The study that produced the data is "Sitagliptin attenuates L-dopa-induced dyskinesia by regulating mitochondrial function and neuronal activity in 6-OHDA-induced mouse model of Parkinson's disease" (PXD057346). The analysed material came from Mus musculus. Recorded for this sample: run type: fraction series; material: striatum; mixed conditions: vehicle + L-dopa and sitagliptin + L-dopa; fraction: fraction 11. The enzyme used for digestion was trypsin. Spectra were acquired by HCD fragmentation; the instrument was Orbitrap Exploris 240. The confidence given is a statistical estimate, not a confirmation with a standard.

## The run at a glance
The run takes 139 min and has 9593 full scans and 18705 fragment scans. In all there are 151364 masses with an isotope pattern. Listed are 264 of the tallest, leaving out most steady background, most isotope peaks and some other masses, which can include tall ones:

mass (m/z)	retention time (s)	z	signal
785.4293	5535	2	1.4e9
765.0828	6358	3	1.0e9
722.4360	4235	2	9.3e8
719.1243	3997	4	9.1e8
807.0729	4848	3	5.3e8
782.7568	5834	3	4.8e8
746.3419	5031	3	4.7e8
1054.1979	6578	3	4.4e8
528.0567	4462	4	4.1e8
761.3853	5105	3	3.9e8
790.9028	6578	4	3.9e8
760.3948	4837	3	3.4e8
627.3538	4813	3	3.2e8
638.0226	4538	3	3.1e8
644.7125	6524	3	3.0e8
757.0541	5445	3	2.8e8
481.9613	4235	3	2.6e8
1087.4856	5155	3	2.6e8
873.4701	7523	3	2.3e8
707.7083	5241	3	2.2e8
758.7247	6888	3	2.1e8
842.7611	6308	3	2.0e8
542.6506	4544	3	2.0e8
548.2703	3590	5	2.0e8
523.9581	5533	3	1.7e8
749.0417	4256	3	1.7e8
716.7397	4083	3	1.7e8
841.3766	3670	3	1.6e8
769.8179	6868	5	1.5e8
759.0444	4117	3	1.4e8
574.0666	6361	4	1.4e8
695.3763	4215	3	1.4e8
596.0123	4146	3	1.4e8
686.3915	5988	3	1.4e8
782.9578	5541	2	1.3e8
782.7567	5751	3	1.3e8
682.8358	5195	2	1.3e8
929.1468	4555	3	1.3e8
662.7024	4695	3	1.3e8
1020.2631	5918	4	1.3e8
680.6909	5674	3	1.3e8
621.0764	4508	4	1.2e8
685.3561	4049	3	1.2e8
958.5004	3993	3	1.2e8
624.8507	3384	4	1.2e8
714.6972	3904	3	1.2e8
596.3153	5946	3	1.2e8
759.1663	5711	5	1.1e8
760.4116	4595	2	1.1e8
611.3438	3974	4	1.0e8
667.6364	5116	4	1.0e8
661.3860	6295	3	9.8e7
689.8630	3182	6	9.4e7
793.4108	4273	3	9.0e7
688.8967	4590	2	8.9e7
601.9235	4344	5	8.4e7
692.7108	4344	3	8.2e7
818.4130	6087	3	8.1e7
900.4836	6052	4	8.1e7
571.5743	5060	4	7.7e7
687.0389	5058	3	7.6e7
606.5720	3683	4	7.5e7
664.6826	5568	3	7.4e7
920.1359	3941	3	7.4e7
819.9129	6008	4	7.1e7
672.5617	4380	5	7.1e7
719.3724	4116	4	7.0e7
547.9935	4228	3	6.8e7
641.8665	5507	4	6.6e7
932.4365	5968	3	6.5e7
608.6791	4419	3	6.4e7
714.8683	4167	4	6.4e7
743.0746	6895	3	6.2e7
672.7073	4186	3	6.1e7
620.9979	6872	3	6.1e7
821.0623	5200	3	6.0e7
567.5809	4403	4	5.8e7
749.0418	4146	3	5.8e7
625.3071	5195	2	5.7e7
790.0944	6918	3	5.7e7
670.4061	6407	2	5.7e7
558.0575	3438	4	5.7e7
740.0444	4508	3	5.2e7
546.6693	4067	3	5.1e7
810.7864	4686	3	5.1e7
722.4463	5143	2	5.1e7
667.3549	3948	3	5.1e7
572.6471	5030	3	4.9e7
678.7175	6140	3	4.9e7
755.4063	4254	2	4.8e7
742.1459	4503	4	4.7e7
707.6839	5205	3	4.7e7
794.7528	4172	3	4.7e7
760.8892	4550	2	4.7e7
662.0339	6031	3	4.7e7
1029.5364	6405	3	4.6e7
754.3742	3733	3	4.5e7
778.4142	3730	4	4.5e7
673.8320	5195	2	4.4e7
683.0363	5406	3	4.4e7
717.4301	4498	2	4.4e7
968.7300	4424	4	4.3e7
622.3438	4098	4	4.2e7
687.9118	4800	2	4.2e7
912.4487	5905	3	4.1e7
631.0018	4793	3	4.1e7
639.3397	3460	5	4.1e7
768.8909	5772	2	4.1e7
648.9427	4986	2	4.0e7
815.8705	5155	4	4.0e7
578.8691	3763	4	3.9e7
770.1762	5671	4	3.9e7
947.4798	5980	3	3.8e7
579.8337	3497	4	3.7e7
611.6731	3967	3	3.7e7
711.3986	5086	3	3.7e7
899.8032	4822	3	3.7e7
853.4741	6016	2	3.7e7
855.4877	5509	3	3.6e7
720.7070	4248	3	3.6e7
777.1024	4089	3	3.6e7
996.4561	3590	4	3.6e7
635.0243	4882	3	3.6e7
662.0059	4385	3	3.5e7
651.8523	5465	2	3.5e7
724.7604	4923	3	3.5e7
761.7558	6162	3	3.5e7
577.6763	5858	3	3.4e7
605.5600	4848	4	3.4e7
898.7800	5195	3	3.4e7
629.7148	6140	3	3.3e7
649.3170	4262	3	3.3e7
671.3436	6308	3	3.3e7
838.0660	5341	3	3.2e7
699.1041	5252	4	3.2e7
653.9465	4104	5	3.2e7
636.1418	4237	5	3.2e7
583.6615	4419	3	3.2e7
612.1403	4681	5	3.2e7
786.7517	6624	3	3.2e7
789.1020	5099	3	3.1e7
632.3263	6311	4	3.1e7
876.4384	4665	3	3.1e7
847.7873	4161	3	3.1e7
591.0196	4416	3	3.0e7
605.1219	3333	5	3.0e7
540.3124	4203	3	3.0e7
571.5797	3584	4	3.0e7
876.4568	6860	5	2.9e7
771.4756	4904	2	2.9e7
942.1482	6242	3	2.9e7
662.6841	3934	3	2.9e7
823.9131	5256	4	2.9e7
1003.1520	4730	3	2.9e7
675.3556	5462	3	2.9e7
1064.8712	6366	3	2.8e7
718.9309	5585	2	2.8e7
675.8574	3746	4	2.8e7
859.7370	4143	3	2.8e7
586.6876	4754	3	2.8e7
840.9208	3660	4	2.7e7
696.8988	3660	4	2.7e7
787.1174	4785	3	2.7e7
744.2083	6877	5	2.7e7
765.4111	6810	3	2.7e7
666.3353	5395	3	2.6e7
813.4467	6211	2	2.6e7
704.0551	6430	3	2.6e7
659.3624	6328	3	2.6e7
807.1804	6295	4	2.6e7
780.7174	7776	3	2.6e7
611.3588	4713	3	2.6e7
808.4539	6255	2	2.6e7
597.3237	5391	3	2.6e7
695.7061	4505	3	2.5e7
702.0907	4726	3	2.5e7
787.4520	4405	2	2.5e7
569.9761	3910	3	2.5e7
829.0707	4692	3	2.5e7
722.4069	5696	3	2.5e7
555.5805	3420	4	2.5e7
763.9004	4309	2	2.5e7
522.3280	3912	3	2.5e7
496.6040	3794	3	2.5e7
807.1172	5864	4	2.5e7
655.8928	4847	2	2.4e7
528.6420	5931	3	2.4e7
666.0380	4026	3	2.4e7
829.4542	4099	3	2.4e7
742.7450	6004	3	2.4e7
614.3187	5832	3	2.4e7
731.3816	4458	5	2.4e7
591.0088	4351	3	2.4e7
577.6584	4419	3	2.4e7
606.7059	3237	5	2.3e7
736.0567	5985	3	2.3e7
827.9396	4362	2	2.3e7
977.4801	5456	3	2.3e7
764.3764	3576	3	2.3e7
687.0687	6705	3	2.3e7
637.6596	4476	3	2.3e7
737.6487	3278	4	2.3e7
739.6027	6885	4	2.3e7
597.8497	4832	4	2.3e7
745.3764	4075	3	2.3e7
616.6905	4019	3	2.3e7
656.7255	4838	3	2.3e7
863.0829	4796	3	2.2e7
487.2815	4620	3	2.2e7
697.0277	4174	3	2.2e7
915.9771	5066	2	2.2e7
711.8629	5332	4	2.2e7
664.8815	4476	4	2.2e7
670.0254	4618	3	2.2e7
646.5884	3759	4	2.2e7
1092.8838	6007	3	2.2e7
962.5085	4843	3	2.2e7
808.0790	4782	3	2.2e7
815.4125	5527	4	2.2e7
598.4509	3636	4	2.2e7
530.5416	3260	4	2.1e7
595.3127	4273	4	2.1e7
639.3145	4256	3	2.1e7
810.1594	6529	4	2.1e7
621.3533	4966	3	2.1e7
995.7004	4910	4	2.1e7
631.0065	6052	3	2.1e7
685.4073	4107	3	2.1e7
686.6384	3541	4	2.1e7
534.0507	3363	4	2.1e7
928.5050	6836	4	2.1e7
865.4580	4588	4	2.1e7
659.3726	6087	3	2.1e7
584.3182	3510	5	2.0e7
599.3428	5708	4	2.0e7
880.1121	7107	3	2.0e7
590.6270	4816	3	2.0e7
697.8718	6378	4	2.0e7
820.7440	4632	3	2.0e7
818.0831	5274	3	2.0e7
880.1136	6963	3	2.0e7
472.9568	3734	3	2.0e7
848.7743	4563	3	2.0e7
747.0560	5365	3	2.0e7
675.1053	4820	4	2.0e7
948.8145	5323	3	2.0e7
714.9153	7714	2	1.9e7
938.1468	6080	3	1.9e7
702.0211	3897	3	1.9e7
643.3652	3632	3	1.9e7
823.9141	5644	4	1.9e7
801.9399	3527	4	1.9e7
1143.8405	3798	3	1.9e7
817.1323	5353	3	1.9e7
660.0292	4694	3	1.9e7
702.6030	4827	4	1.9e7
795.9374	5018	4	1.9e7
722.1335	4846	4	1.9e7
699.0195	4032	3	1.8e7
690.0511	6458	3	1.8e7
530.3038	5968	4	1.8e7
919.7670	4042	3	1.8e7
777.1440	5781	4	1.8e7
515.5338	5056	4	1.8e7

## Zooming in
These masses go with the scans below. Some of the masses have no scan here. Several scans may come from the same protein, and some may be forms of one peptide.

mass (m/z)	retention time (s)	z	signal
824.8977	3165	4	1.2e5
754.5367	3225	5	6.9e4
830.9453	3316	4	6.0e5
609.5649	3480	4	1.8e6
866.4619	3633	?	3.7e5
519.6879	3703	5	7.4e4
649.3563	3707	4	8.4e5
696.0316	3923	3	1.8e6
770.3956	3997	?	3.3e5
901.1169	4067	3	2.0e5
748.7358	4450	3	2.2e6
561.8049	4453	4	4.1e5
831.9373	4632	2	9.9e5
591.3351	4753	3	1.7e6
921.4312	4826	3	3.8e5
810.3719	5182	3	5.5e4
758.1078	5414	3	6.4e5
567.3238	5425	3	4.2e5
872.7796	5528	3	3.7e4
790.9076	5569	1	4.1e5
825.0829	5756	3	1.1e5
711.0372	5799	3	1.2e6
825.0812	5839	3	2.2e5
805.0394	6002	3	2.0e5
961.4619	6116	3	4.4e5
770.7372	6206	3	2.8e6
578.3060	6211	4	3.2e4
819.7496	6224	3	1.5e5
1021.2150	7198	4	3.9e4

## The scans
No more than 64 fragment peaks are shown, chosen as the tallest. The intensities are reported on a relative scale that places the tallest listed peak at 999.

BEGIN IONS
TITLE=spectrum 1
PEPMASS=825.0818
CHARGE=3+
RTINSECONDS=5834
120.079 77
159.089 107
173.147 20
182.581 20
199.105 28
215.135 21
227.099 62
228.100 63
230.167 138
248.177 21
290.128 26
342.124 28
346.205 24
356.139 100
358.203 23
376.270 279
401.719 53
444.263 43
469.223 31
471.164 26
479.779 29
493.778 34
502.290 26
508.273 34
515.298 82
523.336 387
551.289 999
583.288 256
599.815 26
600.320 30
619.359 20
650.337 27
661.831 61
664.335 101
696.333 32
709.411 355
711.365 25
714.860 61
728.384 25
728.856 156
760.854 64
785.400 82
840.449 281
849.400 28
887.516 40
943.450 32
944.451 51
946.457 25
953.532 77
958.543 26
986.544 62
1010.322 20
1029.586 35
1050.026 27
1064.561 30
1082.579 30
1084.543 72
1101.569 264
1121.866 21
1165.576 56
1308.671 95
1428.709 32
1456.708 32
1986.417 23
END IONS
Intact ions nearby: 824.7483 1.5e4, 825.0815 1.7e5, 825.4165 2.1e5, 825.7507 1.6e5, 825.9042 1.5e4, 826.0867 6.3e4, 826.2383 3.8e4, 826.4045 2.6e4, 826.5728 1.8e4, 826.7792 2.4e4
First choice: (tmt)-M(ox)REFGIADPEEIMWFK(tmt), probability 90%
Source protein: Peroxisomal acyl-coenzyme A oxidase 1 (Acox1, Q9R0H0)
Explained peaks: 523.34 = y2, 709.41 = y3, 840.45 = y4, 376.27 = y1, 1101.57 = b8-CH4SO, 583.29 = b8 2+, 230.17 = intact tag, 159.09 = imm W, 356.14 = int(PEE), 1308.67 = y8, 120.08 = imm F, 953.53 = y5, 760.85 = b11 2+, 986.54 = b7-CH4SO, 227.10 = int(PE), 1165.58 = b8, 696.33 = b10 2+, 1456.71 = b11-CH4SO, 469.22 = int(PEEI), 1064.56 = y6-H2O, 1082.58 = y6, 342.12 = int(DPE), 849.40 = b5-NH3, 199.11 = int(PE-CO), 471.16 = int(DPEE)

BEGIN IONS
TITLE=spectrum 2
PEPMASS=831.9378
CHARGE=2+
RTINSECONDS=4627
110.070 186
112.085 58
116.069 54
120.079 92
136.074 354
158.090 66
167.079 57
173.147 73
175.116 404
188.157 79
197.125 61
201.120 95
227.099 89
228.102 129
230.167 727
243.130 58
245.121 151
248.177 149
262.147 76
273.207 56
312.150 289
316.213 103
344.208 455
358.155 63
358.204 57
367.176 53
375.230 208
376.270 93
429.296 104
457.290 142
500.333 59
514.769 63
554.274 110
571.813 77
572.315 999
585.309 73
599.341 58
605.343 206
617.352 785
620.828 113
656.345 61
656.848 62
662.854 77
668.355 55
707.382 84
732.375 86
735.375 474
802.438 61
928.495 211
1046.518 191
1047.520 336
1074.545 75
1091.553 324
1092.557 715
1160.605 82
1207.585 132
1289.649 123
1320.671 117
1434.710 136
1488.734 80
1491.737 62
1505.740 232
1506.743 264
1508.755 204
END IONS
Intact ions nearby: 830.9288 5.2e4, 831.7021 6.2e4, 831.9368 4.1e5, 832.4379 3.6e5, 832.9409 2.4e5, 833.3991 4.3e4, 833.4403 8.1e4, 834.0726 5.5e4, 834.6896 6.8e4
First choice: (tmt)-NIDYPVDLEISR, probability 99%
Source protein: Ubiquitin carboxyl-terminal hydrolase 10 (Usp10, P52479)
Explained peaks: 572.32 = b3, 617.35 = y5, 230.17 = intact tag, 735.38 = b4, 344.21 = b1, 175.12 = y1, 136.07 = imm Y, 1091.55 = y9, 312.15 = int(PVD), 928.50 = y8, 375.23 = y3, 1046.52 = b7, 245.12 = y2-NH3, 457.29 = b2, 554.27 = int(PVDLE), 429.30 = a2, 316.21 = a1, 201.12 = int(IS), 732.38 = y6, 707.38 = a4, 262.15 = y2, 158.09 = y1-NH3, 358.16 = int(DLE), 197.13 = int(PV), 243.13 = int(LE), 599.34 = y5-H2O, 112.09 = imm R-NH3, 358.20 = y3-NH3

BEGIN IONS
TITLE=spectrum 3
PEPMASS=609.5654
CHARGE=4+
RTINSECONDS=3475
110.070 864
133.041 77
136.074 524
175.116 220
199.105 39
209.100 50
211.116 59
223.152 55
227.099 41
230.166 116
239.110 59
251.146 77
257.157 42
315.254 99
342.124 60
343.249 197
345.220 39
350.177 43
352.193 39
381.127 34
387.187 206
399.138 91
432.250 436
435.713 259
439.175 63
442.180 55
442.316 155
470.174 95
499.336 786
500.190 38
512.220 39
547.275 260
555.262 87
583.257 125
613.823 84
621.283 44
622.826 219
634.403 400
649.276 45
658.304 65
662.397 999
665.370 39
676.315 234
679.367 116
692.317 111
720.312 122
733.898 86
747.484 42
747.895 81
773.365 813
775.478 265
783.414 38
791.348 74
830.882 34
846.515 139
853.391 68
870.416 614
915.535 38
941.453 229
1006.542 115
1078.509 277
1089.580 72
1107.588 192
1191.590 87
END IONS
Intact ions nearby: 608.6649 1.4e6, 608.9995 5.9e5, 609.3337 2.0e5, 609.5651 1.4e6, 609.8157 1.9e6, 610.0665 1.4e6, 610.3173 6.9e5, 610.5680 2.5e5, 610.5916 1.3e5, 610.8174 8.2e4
First choice: (tmt)-IVGYIAC(cam)THLHAPPEDSAVR, probability 99%
Source protein: Sphingomyelin phosphodiesterase 3 (Smpd3, Q9JJY3)
Explained peaks: 662.40 = b4, 110.07 = imm H, 773.37 = y7, 499.34 = b3, 870.42 = y8, 136.07 = imm Y, 432.25 = y4, 634.40 = a4, 1078.51 = y10, 775.48 = b5, 547.28 = y5, 435.71 = y8 2+, 676.32 = y6, 941.45 = y9, 175.12 = y1, 622.83 = b9 2+, 387.19 = y7 2+, 343.25 = b1, 1107.59 = b8, 442.32 = b2, 846.52 = b6, 679.37 = b10 2+, 230.17 = intact tag, 1006.54 = b7, 315.25 = a1, 470.17 = int(AC(cam)TH), 399.14 = int(C(cam)TH), 1191.59 = y11, 613.82 = b9-H2O 2+, 747.90 = b11 2+, 133.04 = imm C(cam), 251.15 = int(HL), 1089.58 = b8-H2O, 853.39 = y8-NH3, 658.30 = y6-H2O, 439.18 = int(PPED), 342.12 = int(PED), 211.12 = int(TH-CO), 239.11 = int(TH), 223.15 = int(HL-CO), 209.10 = int(HA), 747.48 = a5, 257.16 = y2-NH3, 227.10 = int(PE), 512.22 = int(C(cam)THL), 199.11 = int(PE-CO), 345.22 = y3, 352.19 = int(THL), 783.41 = b12 2+, 500.19 = int(PEDSA), 381.13 = int(C(cam)TH-H2O), 830.88 = y15 2+

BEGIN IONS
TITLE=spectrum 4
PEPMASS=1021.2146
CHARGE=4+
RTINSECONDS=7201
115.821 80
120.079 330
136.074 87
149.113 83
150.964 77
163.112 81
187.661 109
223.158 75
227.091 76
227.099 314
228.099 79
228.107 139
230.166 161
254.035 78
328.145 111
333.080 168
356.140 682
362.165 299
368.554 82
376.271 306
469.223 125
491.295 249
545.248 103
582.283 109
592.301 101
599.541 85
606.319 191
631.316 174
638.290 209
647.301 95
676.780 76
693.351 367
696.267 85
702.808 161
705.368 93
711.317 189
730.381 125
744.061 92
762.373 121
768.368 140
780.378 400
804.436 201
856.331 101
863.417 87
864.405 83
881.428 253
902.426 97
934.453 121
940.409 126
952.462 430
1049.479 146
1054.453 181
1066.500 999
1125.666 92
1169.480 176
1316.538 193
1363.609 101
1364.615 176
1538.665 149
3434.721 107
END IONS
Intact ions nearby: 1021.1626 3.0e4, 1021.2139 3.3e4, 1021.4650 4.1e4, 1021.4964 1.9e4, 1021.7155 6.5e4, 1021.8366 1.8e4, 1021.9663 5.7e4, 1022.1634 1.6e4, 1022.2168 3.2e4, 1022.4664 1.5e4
First choice: (tmt)-STSSTSTANPEELVVFDVIC(cam)GDLNFDNC(cam)SSDDK(tmt), probability 90%
Source protein: Sphingomyelin phosphodiesterase 3 (Smpd3, Q9JJY3)
Explained peaks: 1066.50 = b9, 356.14 = int(PEE), 952.46 = b8, 780.38 = b6, 693.35 = b5, 120.08 = imm F, 376.27 = y1, 362.17 = int(VFD), 881.43 = b7, 491.30 = y2, 1316.54 = y9, 606.32 = y3, 1054.45 = y7, 1169.48 = y8, 333.08 = int(C(cam)GD), 230.17 = intact tag, 1049.48 = b9-NH3, 940.41 = y6, 469.22 = int(PEEL), 934.45 = b8-H2O, 762.37 = b6-H2O, 592.30 = b4, 863.42 = b7-H2O

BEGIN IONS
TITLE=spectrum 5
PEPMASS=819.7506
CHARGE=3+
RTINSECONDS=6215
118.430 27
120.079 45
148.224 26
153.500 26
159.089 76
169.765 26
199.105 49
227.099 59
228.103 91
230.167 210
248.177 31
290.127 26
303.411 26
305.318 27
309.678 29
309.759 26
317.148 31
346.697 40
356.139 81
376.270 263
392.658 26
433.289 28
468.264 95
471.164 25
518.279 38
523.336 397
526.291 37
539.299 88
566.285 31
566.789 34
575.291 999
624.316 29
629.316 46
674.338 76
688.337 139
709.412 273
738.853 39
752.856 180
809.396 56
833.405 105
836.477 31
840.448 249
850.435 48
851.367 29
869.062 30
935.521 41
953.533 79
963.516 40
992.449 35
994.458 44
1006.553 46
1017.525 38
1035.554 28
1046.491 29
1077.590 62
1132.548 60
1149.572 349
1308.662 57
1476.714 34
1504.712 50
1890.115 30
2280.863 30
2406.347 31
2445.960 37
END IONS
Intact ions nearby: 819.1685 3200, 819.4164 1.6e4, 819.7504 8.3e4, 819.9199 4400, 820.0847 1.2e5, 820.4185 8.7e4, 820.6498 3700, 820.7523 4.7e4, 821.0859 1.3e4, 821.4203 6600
Compared with scan 1, the neutral mass is about 15.99 Da lighter. The peaks in common include scan 1's y1, y2, y3, y4, y5 and y8. Shifted by that mass, divided by the ion's charge: that scan's b8 to 1149.57, b8 2+ to 575.29, b10 2+ to 688.34, b11 2+ to 752.86.
First choice: (tmt)-MREFGIADPEEIMWFK(tmt), probability 99%
Source protein: Peroxisomal acyl-coenzyme A oxidase 1 (Acox1, Q9R0H0)
Explained peaks: 575.29 = b8 2+, 523.34 = y2, 1149.57 = b8, 709.41 = y3, 376.27 = y1, 840.45 = y4, 230.17 = intact tag, 752.86 = b11 2+, 688.34 = b10 2+, 833.41 = b5-NH3, 356.14 = int(PEE), 953.53 = y5, 159.09 = imm W, 1132.55 = b8-NH3, 227.10 = int(PE), 1308.66 = y8, 809.40 = b12 2+, 1504.71 = b11, 199.11 = int(PE-CO), 850.44 = b5, 629.32 = b3-NH3, 120.08 = imm F, 935.52 = a6, 346.70 = y3-NH3 2+, 963.52 = b6, 1017.53 = b7-NH3, 566.79 = b8-H2O 2+ isotope, 1476.71 = y10-H2O, 566.29 = b8-H2O 2+, 471.16 = int(DPEE)

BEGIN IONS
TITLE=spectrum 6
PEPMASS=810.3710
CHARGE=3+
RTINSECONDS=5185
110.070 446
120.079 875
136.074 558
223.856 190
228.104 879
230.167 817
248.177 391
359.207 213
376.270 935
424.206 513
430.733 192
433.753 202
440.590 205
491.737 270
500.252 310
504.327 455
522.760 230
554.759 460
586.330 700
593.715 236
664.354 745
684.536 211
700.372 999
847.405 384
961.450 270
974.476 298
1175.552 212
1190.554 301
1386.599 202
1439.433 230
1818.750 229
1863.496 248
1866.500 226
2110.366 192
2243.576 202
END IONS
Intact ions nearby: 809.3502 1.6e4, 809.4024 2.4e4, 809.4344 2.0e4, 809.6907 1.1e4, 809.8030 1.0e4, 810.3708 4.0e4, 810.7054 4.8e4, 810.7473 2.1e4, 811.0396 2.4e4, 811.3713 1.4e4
First choice: (tmt)-EGGLNM(ox)NFMESYFC(cam)QK(tmt), probability 99%
Source protein: Desmoglein-1 (DSG1, Q02413, Homo sapiens), a common contaminant
Explained peaks: 700.37 = b5, 376.27 = y1, 120.08 = imm F, 230.17 = intact tag, 664.35 = y3, 586.33 = b4, 136.07 = imm Y, 504.33 = y2, 847.41 = b6, 1190.55 = y7, 974.48 = y5, 961.45 = b7, 359.21 = b1, 1175.55 = b9-CH4SO

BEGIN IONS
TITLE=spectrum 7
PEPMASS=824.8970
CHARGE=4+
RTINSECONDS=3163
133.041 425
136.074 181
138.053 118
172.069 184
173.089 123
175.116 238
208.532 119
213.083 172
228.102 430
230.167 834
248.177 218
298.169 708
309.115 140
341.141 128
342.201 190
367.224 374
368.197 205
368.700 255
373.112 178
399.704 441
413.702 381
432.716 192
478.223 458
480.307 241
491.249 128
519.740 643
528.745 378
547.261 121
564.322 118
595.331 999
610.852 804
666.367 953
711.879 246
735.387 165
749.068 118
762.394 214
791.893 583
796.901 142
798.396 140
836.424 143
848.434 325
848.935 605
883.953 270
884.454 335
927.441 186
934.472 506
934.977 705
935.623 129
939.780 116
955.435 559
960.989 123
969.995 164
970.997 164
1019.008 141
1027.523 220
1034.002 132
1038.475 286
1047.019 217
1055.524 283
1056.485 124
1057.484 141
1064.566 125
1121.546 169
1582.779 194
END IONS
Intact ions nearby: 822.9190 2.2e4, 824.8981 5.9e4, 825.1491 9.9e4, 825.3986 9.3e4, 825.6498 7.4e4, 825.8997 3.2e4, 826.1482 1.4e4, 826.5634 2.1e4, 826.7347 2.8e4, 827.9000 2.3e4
First choice: (tmt)-HLDAC(cam)ETMGNATAIC(cam)SDK(tmt)TGTLTTNR, probability 99%
Source protein: Plasma membrane calcium-transporting ATPase 2 (Atp2b2, Q9R0K7)
Explained peaks: 595.33 = b3, 666.37 = b4, 230.17 = intact tag, 610.85 = y9 2+, 298.17 = b3 2+, 934.98 = y15 2+ isotope, 519.74 = b7-H2O 2+, 848.94 = y13 2+ isotope, 791.89 = y12 2+, 955.44 = b6, 934.47 = y15 2+, 478.22 = b6 2+, 133.04 = imm C(cam), 413.70 = b5 2+, 528.75 = b7 2+, 367.22 = b1, 884.45 = y14 2+ isotope, 848.43 = y13 2+, 1038.48 = b7-H2O, 1055.52 = y18 2+, 883.95 = y14 2+, 711.88 = y11 2+, 480.31 = b2, 175.12 = y1, 1047.02 = y18-NH3 2+, 762.39 = y7, 1582.78 = y12, 927.44 = a6, 172.07 = int(GN), 970.00 = y16 2+, 1057.48 = b7 isotope, 491.25 = y4, 1056.49 = b7, 960.99 = y16-H2O 2+, 173.09 = int(AT)

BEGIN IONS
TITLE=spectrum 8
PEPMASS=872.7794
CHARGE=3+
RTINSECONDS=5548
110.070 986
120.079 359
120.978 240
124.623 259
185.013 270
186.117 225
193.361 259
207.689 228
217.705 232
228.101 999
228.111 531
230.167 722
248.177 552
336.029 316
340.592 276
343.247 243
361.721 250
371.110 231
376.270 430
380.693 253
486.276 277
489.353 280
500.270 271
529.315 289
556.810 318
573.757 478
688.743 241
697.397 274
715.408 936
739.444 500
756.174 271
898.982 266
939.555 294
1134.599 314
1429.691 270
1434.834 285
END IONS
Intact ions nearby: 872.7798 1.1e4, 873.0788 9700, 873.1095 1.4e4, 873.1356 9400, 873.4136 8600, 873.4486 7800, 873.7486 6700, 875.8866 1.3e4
First choice: (tmt)-GELVSHFLTSDM(ox)DSLSYLK(tmt), probability 90%
Source protein: Transport and Golgi organization 2 homolog (Tango2, P54797)
Explained peaks: 110.07 = imm H, 715.41 = b5, 230.17 = intact tag, 739.44 = y4, 376.27 = y1, 120.08 = imm F, 556.81 = b8 2+, 939.56 = y6, 529.32 = b3, 489.35 = y2, 697.40 = b5-H2O, 500.27 = b7 2+

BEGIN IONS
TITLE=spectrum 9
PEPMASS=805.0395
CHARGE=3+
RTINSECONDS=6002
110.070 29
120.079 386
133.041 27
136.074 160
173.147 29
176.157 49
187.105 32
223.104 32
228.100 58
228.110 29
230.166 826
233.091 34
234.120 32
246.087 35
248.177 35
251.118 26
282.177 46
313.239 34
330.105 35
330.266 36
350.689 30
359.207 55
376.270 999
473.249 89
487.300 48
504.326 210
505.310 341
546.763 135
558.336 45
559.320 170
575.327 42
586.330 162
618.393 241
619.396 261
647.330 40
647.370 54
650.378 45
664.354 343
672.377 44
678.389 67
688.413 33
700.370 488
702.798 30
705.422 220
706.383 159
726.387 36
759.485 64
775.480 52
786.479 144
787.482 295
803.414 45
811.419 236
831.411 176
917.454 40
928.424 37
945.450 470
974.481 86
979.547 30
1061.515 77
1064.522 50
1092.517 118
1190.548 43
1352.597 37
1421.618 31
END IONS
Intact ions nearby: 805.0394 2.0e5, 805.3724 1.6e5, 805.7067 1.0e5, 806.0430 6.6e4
Against scan 6, the neutral mass is about 15.99 Da lighter. Recurring here: scan 6's b1, b4, b5, y1, y2, y3, y5 and y7. Shifted by that mass: scan 6's b6 to 831.41, b7 to 945.45.
First choice: (tmt)-EGGLNMNFMESYFC(cam)QK(tmt), probability 99%
Source protein: Desmoglein-1 (DSG1, Q02413, Homo sapiens), a common contaminant
Explained peaks: 376.27 = y1, 230.17 = intact tag, 700.37 = b5, 945.45 = b7, 120.08 = imm F, 664.35 = y3, 811.42 = y4, 504.33 = y2, 831.41 = b6, 586.33 = b4, 136.07 = imm Y, 1092.52 = b8, 473.25 = b3, 974.48 = y5, 1061.52 = y6, 359.21 = b1, 1064.52 = a8, 487.30 = y2-NH3, 558.34 = a4, 803.41 = a6, 672.38 = a5, 1190.55 = y7, 647.33 = y3-NH3, 917.45 = a7, 1352.60 = b10, 928.42 = b7-NH3, 246.09 = int(NM), 1421.62 = b11-H2O, 133.04 = imm C(cam)

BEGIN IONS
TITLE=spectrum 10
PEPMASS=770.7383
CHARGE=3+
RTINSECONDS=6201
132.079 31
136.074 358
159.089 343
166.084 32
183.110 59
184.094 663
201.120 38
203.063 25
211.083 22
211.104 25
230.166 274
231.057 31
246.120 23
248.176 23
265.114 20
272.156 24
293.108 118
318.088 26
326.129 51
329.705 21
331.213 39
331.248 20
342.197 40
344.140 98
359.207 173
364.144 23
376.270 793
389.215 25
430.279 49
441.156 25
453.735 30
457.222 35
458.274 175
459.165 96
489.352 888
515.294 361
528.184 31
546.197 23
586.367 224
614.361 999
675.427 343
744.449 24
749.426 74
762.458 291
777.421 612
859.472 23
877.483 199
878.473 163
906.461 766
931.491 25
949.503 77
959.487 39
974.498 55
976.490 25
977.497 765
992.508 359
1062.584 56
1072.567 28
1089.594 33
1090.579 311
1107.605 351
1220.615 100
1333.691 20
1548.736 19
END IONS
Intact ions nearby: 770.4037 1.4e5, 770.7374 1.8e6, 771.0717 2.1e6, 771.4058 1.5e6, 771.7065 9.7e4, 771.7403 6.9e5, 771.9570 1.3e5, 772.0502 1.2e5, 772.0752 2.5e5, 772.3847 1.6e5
First choice: (tmt)-EVGVYEALK(succ)DDSWLK(tmt), probability 90%
Source protein: Malate dehydrogenase, cytoplasmic (Mdh1, P14152)
Explained peaks: 614.36 = b4, 489.35 = y2, 376.27 = y1, 906.46 = b6, 977.50 = b7, 777.42 = b5, 515.29 = b3, 992.51 = y6, 136.07 = imm Y, 159.09 = imm W, 675.43 = y3, 1090.58 = b8, 762.46 = y4, 230.17 = intact tag, 586.37 = a4, 877.48 = y5, 458.27 = b2, 359.21 = b1, 293.11 = int(YE), 1220.62 = y7, 344.14 = int(K(succ)D), 459.17 = int(K(succ)DD), 949.50 = a7, 749.43 = a5, 1062.58 = a8, 974.50 = y6-H2O, 430.28 = a2, 342.20 = int(LK(succ)), 331.21 = a1, 959.49 = b7-H2O, 457.22 = int(LK(succ)D), 231.06 = int(DD), 1072.57 = b8-H2O, 318.09 = int(DDS), 203.06 = int(DS), 976.49 = y14 2+, 744.45 = y4-H2O, 859.47 = y5-H2O, 364.14 = int(YEA), 546.20 = int(K(succ)DDS), 329.71 = y3-NH3 2+, 265.11 = int(YE-CO), 1333.69 = y8, 1548.74 = b11

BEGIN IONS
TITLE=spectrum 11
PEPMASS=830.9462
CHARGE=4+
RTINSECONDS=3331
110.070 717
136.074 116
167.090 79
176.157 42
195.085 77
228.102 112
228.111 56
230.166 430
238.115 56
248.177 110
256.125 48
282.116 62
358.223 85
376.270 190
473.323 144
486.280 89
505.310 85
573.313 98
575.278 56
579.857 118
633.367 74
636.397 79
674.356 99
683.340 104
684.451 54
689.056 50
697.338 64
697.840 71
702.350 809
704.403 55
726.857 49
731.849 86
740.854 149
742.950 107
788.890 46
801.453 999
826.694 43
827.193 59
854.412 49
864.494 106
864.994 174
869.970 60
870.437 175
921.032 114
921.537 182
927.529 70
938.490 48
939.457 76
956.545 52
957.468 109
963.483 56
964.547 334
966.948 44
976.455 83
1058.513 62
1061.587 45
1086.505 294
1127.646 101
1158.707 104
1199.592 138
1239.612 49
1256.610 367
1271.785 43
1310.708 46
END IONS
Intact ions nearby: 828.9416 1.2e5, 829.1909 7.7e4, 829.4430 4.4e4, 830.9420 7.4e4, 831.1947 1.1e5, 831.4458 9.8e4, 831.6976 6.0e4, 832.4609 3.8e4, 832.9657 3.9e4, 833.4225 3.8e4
First choice: (tmt)-QQSEPASELGHSLNENVLK(tmt)PAQEK(tmt), probability 99%
Source protein: ADP-ribosylation factor GTPase-activating protein 1 (Arfgap1, V9GXM1)
Explained peaks: 801.45 = y5, 702.35 = b4, 110.07 = imm H, 230.17 = intact tag, 1256.61 = b10, 964.55 = y13 2+, 1086.51 = b8, 376.27 = y1, 921.54 = y12 2+ isotope, 870.44 = b6, 864.99 = y11 2+ isotope, 740.85 = b12 2+, 1199.59 = b9, 579.86 = y6 2+, 921.03 = y12 2+, 957.47 = b7, 742.95 = y9 2+, 864.49 = y11 2+, 1158.71 = y6, 674.36 = a4, 573.31 = b3, 486.28 = b2, 731.85 = b12-H2O 2+, 505.31 = y2, 358.22 = b1, 636.40 = y7 2+, 167.09 = int(GH-CO), 195.09 = int(GH), 939.46 = b7-H2O, 633.37 = y3, 697.84 = b11 2+ isotope, 697.34 = b11 2+, 1058.51 = a8, 282.12 = int(GHS), 238.12 = int(PAS-H2O), 704.40 = y4, 684.45 = int(NVLK(tmt)), 689.06 = y14 3+, 854.41 = b14 2+, 256.13 = int(PAS), 1061.59 = y15 2+, 966.95 = b16-H2O 2+, 826.69 = precursor-NH3 4+, 1271.79 = y7

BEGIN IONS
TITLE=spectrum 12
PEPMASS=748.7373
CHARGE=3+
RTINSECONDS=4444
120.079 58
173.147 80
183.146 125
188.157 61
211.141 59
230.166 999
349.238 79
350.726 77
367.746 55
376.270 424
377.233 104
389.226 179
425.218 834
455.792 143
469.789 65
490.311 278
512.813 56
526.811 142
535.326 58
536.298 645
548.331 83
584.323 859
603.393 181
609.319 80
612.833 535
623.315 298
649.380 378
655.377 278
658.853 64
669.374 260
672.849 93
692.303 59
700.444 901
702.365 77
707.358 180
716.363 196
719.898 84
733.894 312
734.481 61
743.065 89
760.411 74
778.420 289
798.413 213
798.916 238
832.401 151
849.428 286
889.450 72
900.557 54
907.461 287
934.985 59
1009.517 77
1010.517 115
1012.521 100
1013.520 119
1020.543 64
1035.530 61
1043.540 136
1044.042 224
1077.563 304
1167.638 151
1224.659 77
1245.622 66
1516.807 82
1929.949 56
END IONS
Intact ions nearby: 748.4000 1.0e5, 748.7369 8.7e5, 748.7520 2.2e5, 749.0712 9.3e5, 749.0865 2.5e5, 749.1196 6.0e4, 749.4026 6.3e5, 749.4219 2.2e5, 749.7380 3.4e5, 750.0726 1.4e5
First choice: (tmt)-FK(tmt)GFNDGLEELC(cam)K(tmt), probability 99%
Source protein: Exocyst complex component 7 (Exoc7, O35250)
Explained peaks: 230.17 = intact tag, 584.32 = b6 2+, 536.30 = y2, 612.83 = b7 2+, 376.27 = y1, 649.38 = y3, 733.89 = b9 2+, 1077.56 = y7, 778.42 = y4, 907.46 = y5, 669.37 = b8 2+, 798.92 = b10 2+ isotope, 798.41 = b10 2+, 1167.64 = b6, 526.81 = b5 2+, 377.23 = b1, 743.07 = precursor-NH3 3+, 349.24 = a1, 1224.66 = b7, 760.41 = y4-H2O, 889.45 = y5-H2O, 469.79 = b4 2+, 1020.54 = y6, 734.48 = b2, 120.08 = imm F, 367.75 = b2 2+

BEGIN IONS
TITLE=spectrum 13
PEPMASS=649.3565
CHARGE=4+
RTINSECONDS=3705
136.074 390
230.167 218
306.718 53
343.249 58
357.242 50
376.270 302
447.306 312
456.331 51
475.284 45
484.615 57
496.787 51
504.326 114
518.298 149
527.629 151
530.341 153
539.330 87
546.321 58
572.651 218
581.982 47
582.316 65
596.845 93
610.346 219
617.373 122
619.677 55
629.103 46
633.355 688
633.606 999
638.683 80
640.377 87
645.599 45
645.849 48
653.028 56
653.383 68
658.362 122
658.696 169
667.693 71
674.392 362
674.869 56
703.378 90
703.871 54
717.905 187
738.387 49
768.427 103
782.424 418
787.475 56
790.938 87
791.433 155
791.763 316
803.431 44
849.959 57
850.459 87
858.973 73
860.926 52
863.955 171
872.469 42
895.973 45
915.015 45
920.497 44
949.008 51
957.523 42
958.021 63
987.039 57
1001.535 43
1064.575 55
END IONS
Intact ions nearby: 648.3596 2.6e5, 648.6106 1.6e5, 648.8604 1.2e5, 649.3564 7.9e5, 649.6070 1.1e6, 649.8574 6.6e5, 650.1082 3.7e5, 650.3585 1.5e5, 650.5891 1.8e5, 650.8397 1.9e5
First choice: (tmt)-IIREGPTGRLEEYLGSM(ox)AK(tmt), probability 99%
Source protein: Exocyst complex component 7 (Exoc7, O35250)
Explained peaks: 633.61 = precursor-CH4SO 4+ isotope, 633.36 = precursor-CH4SO 4+, 782.42 = b12-NH3 2+, 136.07 = imm Y, 674.39 = y5-CH4SO, 447.31 = y2, 376.27 = y1, 230.17 = intact tag, 717.91 = b11-NH3 2+, 863.96 = b13-NH3 2+, 791.43 = b12 2+ isotope, 530.34 = y3-CH4SO, 527.63 = b12 3+, 518.30 = b8-H2O 2+, 617.37 = y4-CH4SO, 596.85 = b9-NH3 2+, 790.94 = b12 2+, 638.68 = b15 3+, 667.69 = b16 3+, 653.38 = b10-NH3 2+, 582.32 = b13 3+ isotope, 958.02 = b15 2+ isotope, 343.25 = b1, 484.62 = b11 3+, 787.48 = y6-CH4SO, 619.68 = b14 3+, 306.72 = b3 2+, 456.33 = b2, 949.01 = b15-NH3 2+, 738.39 = y5, 581.98 = b13 3+, 920.50 = b14-NH3 2+, 872.47 = b13 2+, 957.52 = b15 2+

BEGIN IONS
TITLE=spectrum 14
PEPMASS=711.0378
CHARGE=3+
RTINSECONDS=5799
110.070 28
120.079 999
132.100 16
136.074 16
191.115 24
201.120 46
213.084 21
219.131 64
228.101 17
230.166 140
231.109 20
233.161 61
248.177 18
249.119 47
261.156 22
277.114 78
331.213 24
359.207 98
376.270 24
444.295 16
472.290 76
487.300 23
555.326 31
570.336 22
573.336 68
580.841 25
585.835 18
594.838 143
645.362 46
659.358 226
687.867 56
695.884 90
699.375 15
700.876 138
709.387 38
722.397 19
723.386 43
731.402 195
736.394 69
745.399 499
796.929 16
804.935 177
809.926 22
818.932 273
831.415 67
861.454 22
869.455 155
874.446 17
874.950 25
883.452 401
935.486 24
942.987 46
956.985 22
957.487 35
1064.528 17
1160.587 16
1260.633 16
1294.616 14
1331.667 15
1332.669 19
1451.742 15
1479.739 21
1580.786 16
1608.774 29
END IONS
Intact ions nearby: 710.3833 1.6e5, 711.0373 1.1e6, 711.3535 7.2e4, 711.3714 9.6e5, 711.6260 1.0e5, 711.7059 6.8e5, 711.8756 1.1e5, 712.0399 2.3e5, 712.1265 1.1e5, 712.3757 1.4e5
First choice: (tmt)-ELTEEK(tmt)ETAFEFLS, probability 99%
Source protein: Malate dehydrogenase, cytoplasmic (Mdh1, P14152)
Explained peaks: 120.08 = imm F, 745.40 = b9 2+, 883.45 = b11 2+, 818.93 = b10 2+, 659.36 = b7 2+, 594.84 = b6 2+, 230.17 = intact tag, 700.88 = b8-H2O 2+, 359.21 = b1, 277.11 = int(FE), 472.29 = b2, 736.39 = b9-H2O 2+, 573.34 = b3, 831.42 = b5, 219.13 = y2, 233.16 = int(FL-CO), 249.12 = int(FE-CO), 201.12 = y2-H2O, 957.49 = b12 2+ isotope, 555.33 = b3-H2O, 874.95 = b11-H2O 2+ isotope, 331.21 = a1, 487.30 = int(EK(tmt)), 956.99 = b12 2+, 261.16 = int(FL), 809.93 = b10-H2O 2+, 585.84 = b6-H2O 2+, 874.45 = b11-H2O 2+, 444.30 = a2

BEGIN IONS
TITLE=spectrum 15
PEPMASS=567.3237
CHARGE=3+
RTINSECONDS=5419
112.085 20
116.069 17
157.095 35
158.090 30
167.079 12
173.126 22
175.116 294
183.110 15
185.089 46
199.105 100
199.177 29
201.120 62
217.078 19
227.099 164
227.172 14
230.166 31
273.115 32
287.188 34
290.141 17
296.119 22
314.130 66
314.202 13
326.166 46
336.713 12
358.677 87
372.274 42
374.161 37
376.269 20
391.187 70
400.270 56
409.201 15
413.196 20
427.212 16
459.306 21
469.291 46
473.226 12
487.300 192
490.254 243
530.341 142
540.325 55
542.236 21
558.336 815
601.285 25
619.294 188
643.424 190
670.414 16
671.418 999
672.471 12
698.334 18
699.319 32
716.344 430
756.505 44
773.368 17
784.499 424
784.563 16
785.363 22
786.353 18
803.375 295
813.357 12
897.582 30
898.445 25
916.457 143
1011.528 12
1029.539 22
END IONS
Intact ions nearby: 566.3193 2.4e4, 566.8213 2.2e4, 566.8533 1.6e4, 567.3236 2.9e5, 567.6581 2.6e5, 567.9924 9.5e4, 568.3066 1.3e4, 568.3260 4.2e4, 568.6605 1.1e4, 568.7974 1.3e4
First choice: (tmt)-GISALLLSPEVTDR, probability 99%
Source protein: Solute carrier family 8 (sodium/calcium exchanger), member 3 (Slc8a3, E9PX50)
Explained peaks: 671.42 = b5, 558.34 = b4, 716.34 = y6, 784.50 = b6, 803.38 = y7, 175.12 = y1, 490.25 = y4, 487.30 = b3, 643.42 = a5, 619.29 = y5, 227.10 = int(PE), 916.46 = y8, 530.34 = a4, 199.11 = int(PE-CO), 358.68 = y6 2+, 391.19 = y3, 314.13 = int(SPE), 201.12 = int(IS), 400.27 = b2, 540.33 = b4-H2O, 469.29 = b3-H2O, 326.17 = int(PEV), 185.09 = int(SP), 756.51 = a6, 372.27 = a2, 374.16 = y3-NH3, 157.10 = int(SP-CO), 287.19 = b1, 273.12 = y2-NH3, 699.32 = y6-NH3, 230.17 = intact tag, 158.09 = y1-NH3, 897.58 = b7, 199.18 = int(LL-CO), 601.29 = y5-H2O, 898.45 = y8-H2O, 1029.54 = y9, 173.13 = int(IS-CO), 785.36 = y7-H2O, 296.12 = int(SPE-H2O), 459.31 = a3, 542.24 = int(PEVTD), 112.09 = imm R-NH3, 413.20 = int(SPEV), 217.08 = int(TD), 698.33 = y6-H2O, 786.35 = y7-NH3, 290.14 = y2, 427.21 = int(LSPE), 183.11 = int(IS-H2O), 227.17 = int(LL), 314.20 = int(LLS), 1011.53 = y9-H2O, 167.08 = int(SP-H2O), 473.23 = y4-NH3

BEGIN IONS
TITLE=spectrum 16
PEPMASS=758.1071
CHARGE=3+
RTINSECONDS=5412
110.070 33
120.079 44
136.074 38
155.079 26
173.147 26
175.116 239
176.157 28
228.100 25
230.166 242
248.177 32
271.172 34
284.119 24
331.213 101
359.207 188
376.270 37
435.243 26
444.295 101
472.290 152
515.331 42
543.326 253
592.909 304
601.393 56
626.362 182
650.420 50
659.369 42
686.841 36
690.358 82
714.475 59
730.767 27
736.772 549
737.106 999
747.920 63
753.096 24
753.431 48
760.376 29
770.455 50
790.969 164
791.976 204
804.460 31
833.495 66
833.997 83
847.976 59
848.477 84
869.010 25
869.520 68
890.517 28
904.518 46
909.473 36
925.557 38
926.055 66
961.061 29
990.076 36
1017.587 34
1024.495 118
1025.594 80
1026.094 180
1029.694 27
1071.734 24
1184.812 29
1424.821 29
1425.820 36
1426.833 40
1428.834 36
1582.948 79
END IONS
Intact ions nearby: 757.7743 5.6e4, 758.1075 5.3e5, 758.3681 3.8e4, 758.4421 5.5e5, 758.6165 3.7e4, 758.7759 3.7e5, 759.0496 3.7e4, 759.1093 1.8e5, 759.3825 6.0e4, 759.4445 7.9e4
First choice: (tmt)-ELAM(ox)PGEDLK(tmt)LSLILR, probability 99%
Source protein: Elongation factor Tu, mitochondrial (Tufm, Q8BFR5)
Explained peaks: 737.11 = precursor-CH4SO 3+ isotope, 736.77 = precursor-CH4SO 3+, 592.91 = y8 2+, 543.33 = b3, 230.17 = intact tag, 175.12 = y1, 791.98 = y12 2+, 359.21 = b1, 626.36 = b4-CH4SO, 472.29 = b2, 1024.50 = b8-CH4SO, 444.30 = a2, 331.21 = a1, 690.36 = b4, 1582.95 = y12, 714.48 = y6, 601.39 = y5, 650.42 = y9 2+, 515.33 = a3, 909.47 = b7-CH4SO, 271.17 = y2-NH3, 1184.81 = y8, 1071.73 = y7, 284.12 = int(PGE)

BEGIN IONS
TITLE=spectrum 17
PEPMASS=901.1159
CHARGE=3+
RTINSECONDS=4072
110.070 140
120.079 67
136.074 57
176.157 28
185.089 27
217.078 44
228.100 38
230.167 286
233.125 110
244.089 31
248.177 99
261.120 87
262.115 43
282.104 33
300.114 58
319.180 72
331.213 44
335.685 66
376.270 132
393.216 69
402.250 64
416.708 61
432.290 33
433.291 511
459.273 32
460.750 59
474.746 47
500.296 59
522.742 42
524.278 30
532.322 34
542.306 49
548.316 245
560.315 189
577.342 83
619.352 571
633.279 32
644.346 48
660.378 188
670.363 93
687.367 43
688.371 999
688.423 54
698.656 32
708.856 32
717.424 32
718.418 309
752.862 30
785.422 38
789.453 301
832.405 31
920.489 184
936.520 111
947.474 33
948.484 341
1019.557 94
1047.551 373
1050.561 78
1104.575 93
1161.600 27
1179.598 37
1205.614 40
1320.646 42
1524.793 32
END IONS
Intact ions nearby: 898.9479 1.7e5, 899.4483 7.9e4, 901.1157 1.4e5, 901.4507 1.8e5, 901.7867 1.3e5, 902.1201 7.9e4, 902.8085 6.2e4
First choice: (tmt)-TAGTQPYVGTDTTENFAVAN(deam)GK(tmt), probability 99%
Source protein: Ubiquitin carboxyl-terminal hydrolase 10 (Usp10, P52479)
Explained peaks: 688.37 = b5, 619.35 = y4, 433.29 = y2, 1047.55 = b8, 948.48 = b7, 718.42 = y5, 789.45 = y6, 230.17 = intact tag, 548.32 = y3, 560.32 = b4, 660.38 = a5, 920.49 = a7, 376.27 = y1, 936.52 = y7, 233.13 = int(PY-CO), 1019.56 = a8, 1104.58 = b9, 670.36 = b5-H2O, 261.12 = int(PY), 1050.56 = y8, 120.08 = imm F, 402.25 = b2, 136.07 = imm Y, 542.31 = b4-H2O, 331.21 = b1, 217.08 = int(TD), 262.12 = int(NF), 1320.65 = b11, 1205.61 = b10, 785.42 = b6, 1179.60 = y9, 532.32 = a4, 459.27 = b3, 633.28 = int(PYVGTD), 244.09 = int(EN), 1161.60 = y9-H2O

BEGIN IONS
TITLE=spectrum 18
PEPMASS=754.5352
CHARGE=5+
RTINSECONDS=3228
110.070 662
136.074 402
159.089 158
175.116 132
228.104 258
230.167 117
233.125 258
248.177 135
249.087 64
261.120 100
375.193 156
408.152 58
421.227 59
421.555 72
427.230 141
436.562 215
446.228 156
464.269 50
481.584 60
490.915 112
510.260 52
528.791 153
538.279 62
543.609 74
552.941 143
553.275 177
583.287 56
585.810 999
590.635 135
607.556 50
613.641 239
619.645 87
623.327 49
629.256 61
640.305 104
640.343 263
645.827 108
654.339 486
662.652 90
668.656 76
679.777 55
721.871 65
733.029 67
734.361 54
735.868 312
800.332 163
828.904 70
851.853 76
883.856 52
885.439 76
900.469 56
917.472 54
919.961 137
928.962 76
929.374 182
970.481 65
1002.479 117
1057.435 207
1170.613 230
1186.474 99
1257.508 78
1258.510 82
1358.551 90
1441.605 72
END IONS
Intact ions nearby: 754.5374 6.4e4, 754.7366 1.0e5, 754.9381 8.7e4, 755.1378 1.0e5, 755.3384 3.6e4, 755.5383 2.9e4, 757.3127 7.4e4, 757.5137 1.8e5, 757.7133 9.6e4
First choice: (tmt)-RLEVEAENHYWLSM(ox)PYM(ox)TAEQEC(cam)GHAAER, probability 99%
Source protein: Large ribosomal subunit protein mL63 (Mrpl57, Q9CQF8)
Explained peaks: 585.81 = b8 2+, 110.07 = imm H, 654.34 = b9 2+, 136.07 = imm Y, 735.87 = b10 2+, 233.13 = int(PY-CO), 1170.61 = b8, 436.56 = b9 3+, 1057.44 = y9, 929.37 = y8, 553.28 = b11 3+ isotope, 800.33 = y7, 159.09 = imm W, 375.19 = y3, 446.23 = y4, 528.79 = b7 2+, 552.94 = b11 3+, 919.96 = b13-H2O 2+, 590.64 = b12 3+, 175.12 = y1, 1002.48 = b14 2+, 230.17 = intact tag, 490.92 = b10 3+, 645.83 = b9-NH3 2+, 640.31 = y6, 261.12 = int(PY), 1186.47 = y10, 1358.55 = y12, 619.65 = b13 3+, 1258.51 = y11 isotope, 1257.51 = y11, 668.66 = b14 3+, 928.96 = b13 2+, 828.90 = b11 2+, 249.09 = int(M(ox)T), 629.26 = y11 2+, 408.15 = int(M(ox)PY), 583.29 = y5, 679.78 = y12 2+, 464.27 = b6 2+

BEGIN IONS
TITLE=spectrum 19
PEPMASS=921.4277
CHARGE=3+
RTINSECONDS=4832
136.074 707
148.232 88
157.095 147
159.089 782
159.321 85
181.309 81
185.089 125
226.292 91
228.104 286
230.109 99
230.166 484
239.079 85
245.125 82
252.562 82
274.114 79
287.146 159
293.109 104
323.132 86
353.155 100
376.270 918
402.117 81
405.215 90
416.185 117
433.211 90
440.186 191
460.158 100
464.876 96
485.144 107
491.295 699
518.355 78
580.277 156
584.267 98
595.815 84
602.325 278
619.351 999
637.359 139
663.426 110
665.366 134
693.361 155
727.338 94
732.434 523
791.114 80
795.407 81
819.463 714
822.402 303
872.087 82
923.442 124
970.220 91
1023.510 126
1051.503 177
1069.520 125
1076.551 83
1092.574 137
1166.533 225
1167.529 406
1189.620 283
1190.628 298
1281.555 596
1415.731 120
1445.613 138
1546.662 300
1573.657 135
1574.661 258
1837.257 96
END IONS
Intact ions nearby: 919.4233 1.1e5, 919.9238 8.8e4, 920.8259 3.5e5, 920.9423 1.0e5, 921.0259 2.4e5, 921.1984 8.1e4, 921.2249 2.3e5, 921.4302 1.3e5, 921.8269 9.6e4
First choice: FREFLETQDDYEPSWSLQDK(tmt), probability 99%
Source protein: ADP-ribosylation factor GTPase-activating protein 1 (Arfgap1, V9GXM1)
Explained peaks: 619.35 = y3, 376.27 = y1, 159.09 = imm W, 819.46 = y5, 136.07 = imm Y, 491.30 = y2, 1281.56 = b10, 732.43 = y4, 230.17 = intact tag, 822.40 = b6, 1190.63 = y8 isotope, 1189.62 = y8, 602.33 = y3-NH3, 1166.53 = b9, 1051.50 = b8, 287.15 = b2-NH3, 580.28 = b4, 693.36 = b5, 157.10 = int(PS-CO), 1092.57 = y7, 1573.66 = b12, 665.37 = a5, 1023.51 = a8, 185.09 = int(PS), 923.44 = b7, 416.19 = b3-NH3, 293.11 = int(YE), 460.16 = int(TQDD), 230.11 = int(TQ), 433.21 = b3, 405.22 = a3, 274.11 = int(SW)

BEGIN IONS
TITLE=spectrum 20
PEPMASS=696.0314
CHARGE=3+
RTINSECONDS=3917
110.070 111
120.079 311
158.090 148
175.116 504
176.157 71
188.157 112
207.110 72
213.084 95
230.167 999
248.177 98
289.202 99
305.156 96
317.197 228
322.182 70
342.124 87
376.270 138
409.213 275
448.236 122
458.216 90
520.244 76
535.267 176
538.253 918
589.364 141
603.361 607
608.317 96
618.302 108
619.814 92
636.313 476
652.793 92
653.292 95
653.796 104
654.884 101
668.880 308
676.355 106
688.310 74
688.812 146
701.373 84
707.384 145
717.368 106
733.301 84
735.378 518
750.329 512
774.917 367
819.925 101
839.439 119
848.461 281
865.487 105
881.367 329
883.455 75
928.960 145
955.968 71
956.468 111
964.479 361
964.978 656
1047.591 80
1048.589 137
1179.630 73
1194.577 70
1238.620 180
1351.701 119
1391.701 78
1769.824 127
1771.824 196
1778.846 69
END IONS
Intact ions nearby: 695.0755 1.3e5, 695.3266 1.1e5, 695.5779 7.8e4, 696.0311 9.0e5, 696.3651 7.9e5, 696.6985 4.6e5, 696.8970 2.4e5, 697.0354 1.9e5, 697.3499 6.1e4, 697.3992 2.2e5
First choice: (tmt)-SMSTVIK(tmt)MPDESFR, probability 99%
Source protein: Plasma membrane calcium-transporting ATPase 2 (Atp2b2, Q9R0K7)
Explained peaks: 230.17 = intact tag, 538.25 = y4, 603.36 = b7 2+, 735.38 = b5, 750.33 = y6, 175.12 = y1, 636.31 = b4, 774.92 = b10 2+, 881.37 = y7, 120.08 = imm F, 668.88 = b8 2+, 848.46 = b6, 409.21 = y3, 317.20 = b1, 1238.62 = y8, 535.27 = b3, 158.09 = y1-NH3, 707.38 = a5, 448.24 = b2, 1351.70 = y9, 839.44 = b11 2+, 618.30 = b4-H2O, 717.37 = b5-H2O, 676.36 = y9 2+, 819.93 = y12 2+, 289.20 = a1, 608.32 = a4, 305.16 = y2-NH3, 213.08 = int(PD), 619.81 = y8 2+, 342.12 = int(PDE), 733.30 = y6-NH3, 701.37 = int(K(tmt)MPD), 520.24 = y4-H2O, 322.18 = y2

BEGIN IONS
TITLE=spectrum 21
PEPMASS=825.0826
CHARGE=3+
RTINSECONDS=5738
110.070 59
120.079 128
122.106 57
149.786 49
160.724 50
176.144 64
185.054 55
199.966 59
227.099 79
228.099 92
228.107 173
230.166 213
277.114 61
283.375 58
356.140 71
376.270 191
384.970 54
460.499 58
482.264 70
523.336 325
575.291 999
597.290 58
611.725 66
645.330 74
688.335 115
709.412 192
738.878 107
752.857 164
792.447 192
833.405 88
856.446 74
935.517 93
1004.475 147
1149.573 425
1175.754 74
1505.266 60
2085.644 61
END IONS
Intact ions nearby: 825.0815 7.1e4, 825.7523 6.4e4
Same precursor as scan 1, but 2 min earlier. A modification may sit on another residue here, which would move the fragments between the two sites. The peaks in common include that scan's y1, y2 and y3.
First choice: (tmt)-MREFGIADPEEIM(ox)WFK(tmt), probability 99%
Source protein: Peroxisomal acyl-coenzyme A oxidase 1 (Acox1, Q9R0H0)
Explained peaks: 575.29 = b8 2+, 1149.57 = b8, 523.34 = y2, 230.17 = intact tag, 709.41 = y3, 792.45 = y4-CH4SO, 376.27 = y1, 752.86 = b11 2+, 120.08 = imm F, 688.34 = b10 2+, 833.41 = b5-NH3, 227.10 = int(PE), 856.45 = y4, 356.14 = int(PEE), 482.26 = b6 2+, 277.11 = int(EF)

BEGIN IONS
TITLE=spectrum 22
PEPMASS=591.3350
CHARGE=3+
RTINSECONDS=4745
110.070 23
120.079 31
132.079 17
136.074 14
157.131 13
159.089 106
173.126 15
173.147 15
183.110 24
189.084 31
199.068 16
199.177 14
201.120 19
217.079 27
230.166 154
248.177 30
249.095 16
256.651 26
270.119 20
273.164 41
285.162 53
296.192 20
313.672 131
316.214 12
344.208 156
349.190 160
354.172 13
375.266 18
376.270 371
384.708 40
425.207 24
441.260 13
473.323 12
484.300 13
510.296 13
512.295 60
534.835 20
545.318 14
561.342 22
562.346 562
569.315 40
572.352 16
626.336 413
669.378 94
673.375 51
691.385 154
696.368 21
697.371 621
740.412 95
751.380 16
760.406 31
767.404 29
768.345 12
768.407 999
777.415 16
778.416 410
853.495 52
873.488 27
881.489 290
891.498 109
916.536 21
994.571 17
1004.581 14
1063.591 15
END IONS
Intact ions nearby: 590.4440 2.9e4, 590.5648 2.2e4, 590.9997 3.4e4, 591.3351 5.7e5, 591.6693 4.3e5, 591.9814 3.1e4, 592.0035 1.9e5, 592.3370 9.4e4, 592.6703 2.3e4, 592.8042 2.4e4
First choice: (tmt)-NPAGGAALLSEWK(tmt), probability 99%
Source protein: Sphingomyelin phosphodiesterase 3 (Smpd3, Q9JJY3)
Explained peaks: 768.41 = b7, 697.37 = b6, 562.35 = y2, 626.34 = b5, 778.42 = y4, 376.27 = y1, 881.49 = b8, 344.21 = b1, 230.17 = intact tag, 691.39 = y3, 891.50 = y5, 159.09 = imm W, 740.41 = a7, 669.38 = a6, 512.30 = b3, 853.50 = a8, 673.38 = y3-H2O, 273.16 = y2-NH3 2+, 569.32 = b4, 760.41 = y4-H2O, 189.08 = int(SE-CO), 873.49 = y5-H2O, 217.08 = int(SE), 425.21 = int(PAGGAA), 183.11 = int(LS-H2O), 201.12 = int(LS), 994.57 = b9, 199.07 = int(SE-H2O), 751.38 = b7-NH3, 1063.59 = b10-H2O, 173.13 = int(LS-CO), 1004.58 = y6, 545.32 = y2-NH3, 441.26 = b2, 484.30 = a3, 354.17 = int(PAGGA), 316.21 = a1

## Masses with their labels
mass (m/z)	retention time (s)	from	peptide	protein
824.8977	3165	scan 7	(tmt)-HLDAC(cam)ETMGNATAIC(cam)SDK(tmt)TGTLTTNR	Atp2b2
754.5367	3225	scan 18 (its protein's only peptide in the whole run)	(tmt)-RLEVEAENHYWLSM(ox)PYM(ox)TAEQEC(cam)GHAAER	Mrpl57 (rests on one peptide)
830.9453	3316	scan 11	(tmt)-QQSEPASELGHSLNENVLK(tmt)PAQEK(tmt)	Arfgap1
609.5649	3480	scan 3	(tmt)-IVGYIAC(cam)THLHAPPEDSAVR	Smpd3
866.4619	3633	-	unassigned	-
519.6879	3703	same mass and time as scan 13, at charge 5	(tmt)-IIREGPTGRLEEYLGSM(ox)AK(tmt)	Exoc7
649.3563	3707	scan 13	(tmt)-IIREGPTGRLEEYLGSM(ox)AK(tmt)	Exoc7
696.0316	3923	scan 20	(tmt)-SMSTVIK(tmt)MPDESFR	Atp2b2
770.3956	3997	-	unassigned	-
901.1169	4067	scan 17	(tmt)-TAGTQPYVGTDTTENFAVAN(deam)GK(tmt)	Usp10
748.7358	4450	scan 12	(tmt)-FK(tmt)GFNDGLEELC(cam)K(tmt)	Exoc7
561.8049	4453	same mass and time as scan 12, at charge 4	(tmt)-FK(tmt)GFNDGLEELC(cam)K(tmt)	Exoc7
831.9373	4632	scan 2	(tmt)-NIDYPVDLEISR	Usp10
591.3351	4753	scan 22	(tmt)-NPAGGAALLSEWK(tmt)	Smpd3
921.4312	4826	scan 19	FREFLETQDDYEPSWSLQDK(tmt)	Arfgap1
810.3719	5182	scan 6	(tmt)-EGGLNM(ox)NFMESYFC(cam)QK(tmt)	DSG1 of Homo sapiens, a contaminant
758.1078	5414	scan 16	(tmt)-ELAM(ox)PGEDLK(tmt)LSLILR	Tufm
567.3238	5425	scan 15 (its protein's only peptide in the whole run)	(tmt)-GISALLLSPEVTDR	Slc8a3 (rests on one peptide)
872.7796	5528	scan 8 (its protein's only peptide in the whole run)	(tmt)-GELVSHFLTSDM(ox)DSLSYLK(tmt)	Tango2 (rests on one peptide)
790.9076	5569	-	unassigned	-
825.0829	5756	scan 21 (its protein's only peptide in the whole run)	(tmt)-MREFGIADPEEIM(ox)WFK(tmt)	Acox1 (rests on one peptide)
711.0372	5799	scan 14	(tmt)-ELTEEK(tmt)ETAFEFLS	Mdh1
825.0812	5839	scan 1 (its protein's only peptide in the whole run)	(tmt)-M(ox)REFGIADPEEIMWFK(tmt)	Acox1 (rests on one peptide)
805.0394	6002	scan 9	(tmt)-EGGLNMNFMESYFC(cam)QK(tmt)	DSG1 of Homo sapiens, a contaminant
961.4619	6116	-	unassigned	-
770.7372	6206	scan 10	(tmt)-EVGVYEALK(succ)DDSWLK(tmt)	Mdh1
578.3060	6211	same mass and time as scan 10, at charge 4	(tmt)-EVGVYEALK(succ)DDSWLK(tmt)	Mdh1
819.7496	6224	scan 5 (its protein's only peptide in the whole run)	(tmt)-MREFGIADPEEIMWFK(tmt)	Acox1 (rests on one peptide)
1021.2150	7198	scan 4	(tmt)-STSSTSTANPEELVVFDVIC(cam)GDLNFDNC(cam)SSDDK(tmt)	Smpd3

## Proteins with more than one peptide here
- Scans 2 and 17: 2 peptides of Ubiquitin carboxyl-terminal hydrolase 10 (Usp10, P52479). These scans cover residues 260-281 and 697-708 of its 792 residues.
- Scans 3, 4 and 22: 3 peptides of Sphingomyelin phosphodiesterase 3 (Smpd3, Q9JJY3). These scans cover residues 104-116, 451-470 and 487-519 of its 655 residues.
- Scans 7 and 20: 2 peptides of Plasma membrane calcium-transporting ATPase 2 (Atp2b2, Q9R0K7). These scans cover residues 438-463 and 563-576 of its 1198 residues.
- Scans 10 and 14: 2 peptides of Malate dehydrogenase, cytoplasmic (Mdh1, P14152). These scans cover residues 206-220 and 319-332 of its 334 residues.
- Scans 11 and 19: 2 peptides of ADP-ribosylation factor GTPase-activating protein 1 (Arfgap1, V9GXM1). These scans cover residues 83-102 and 245-268 of its 424 residues.
- Scans 12 and 13: 2 peptides of Exocyst complex component 7 (Exoc7, O35250). These scans cover residues 100-118 and 618-630 of its 697 residues.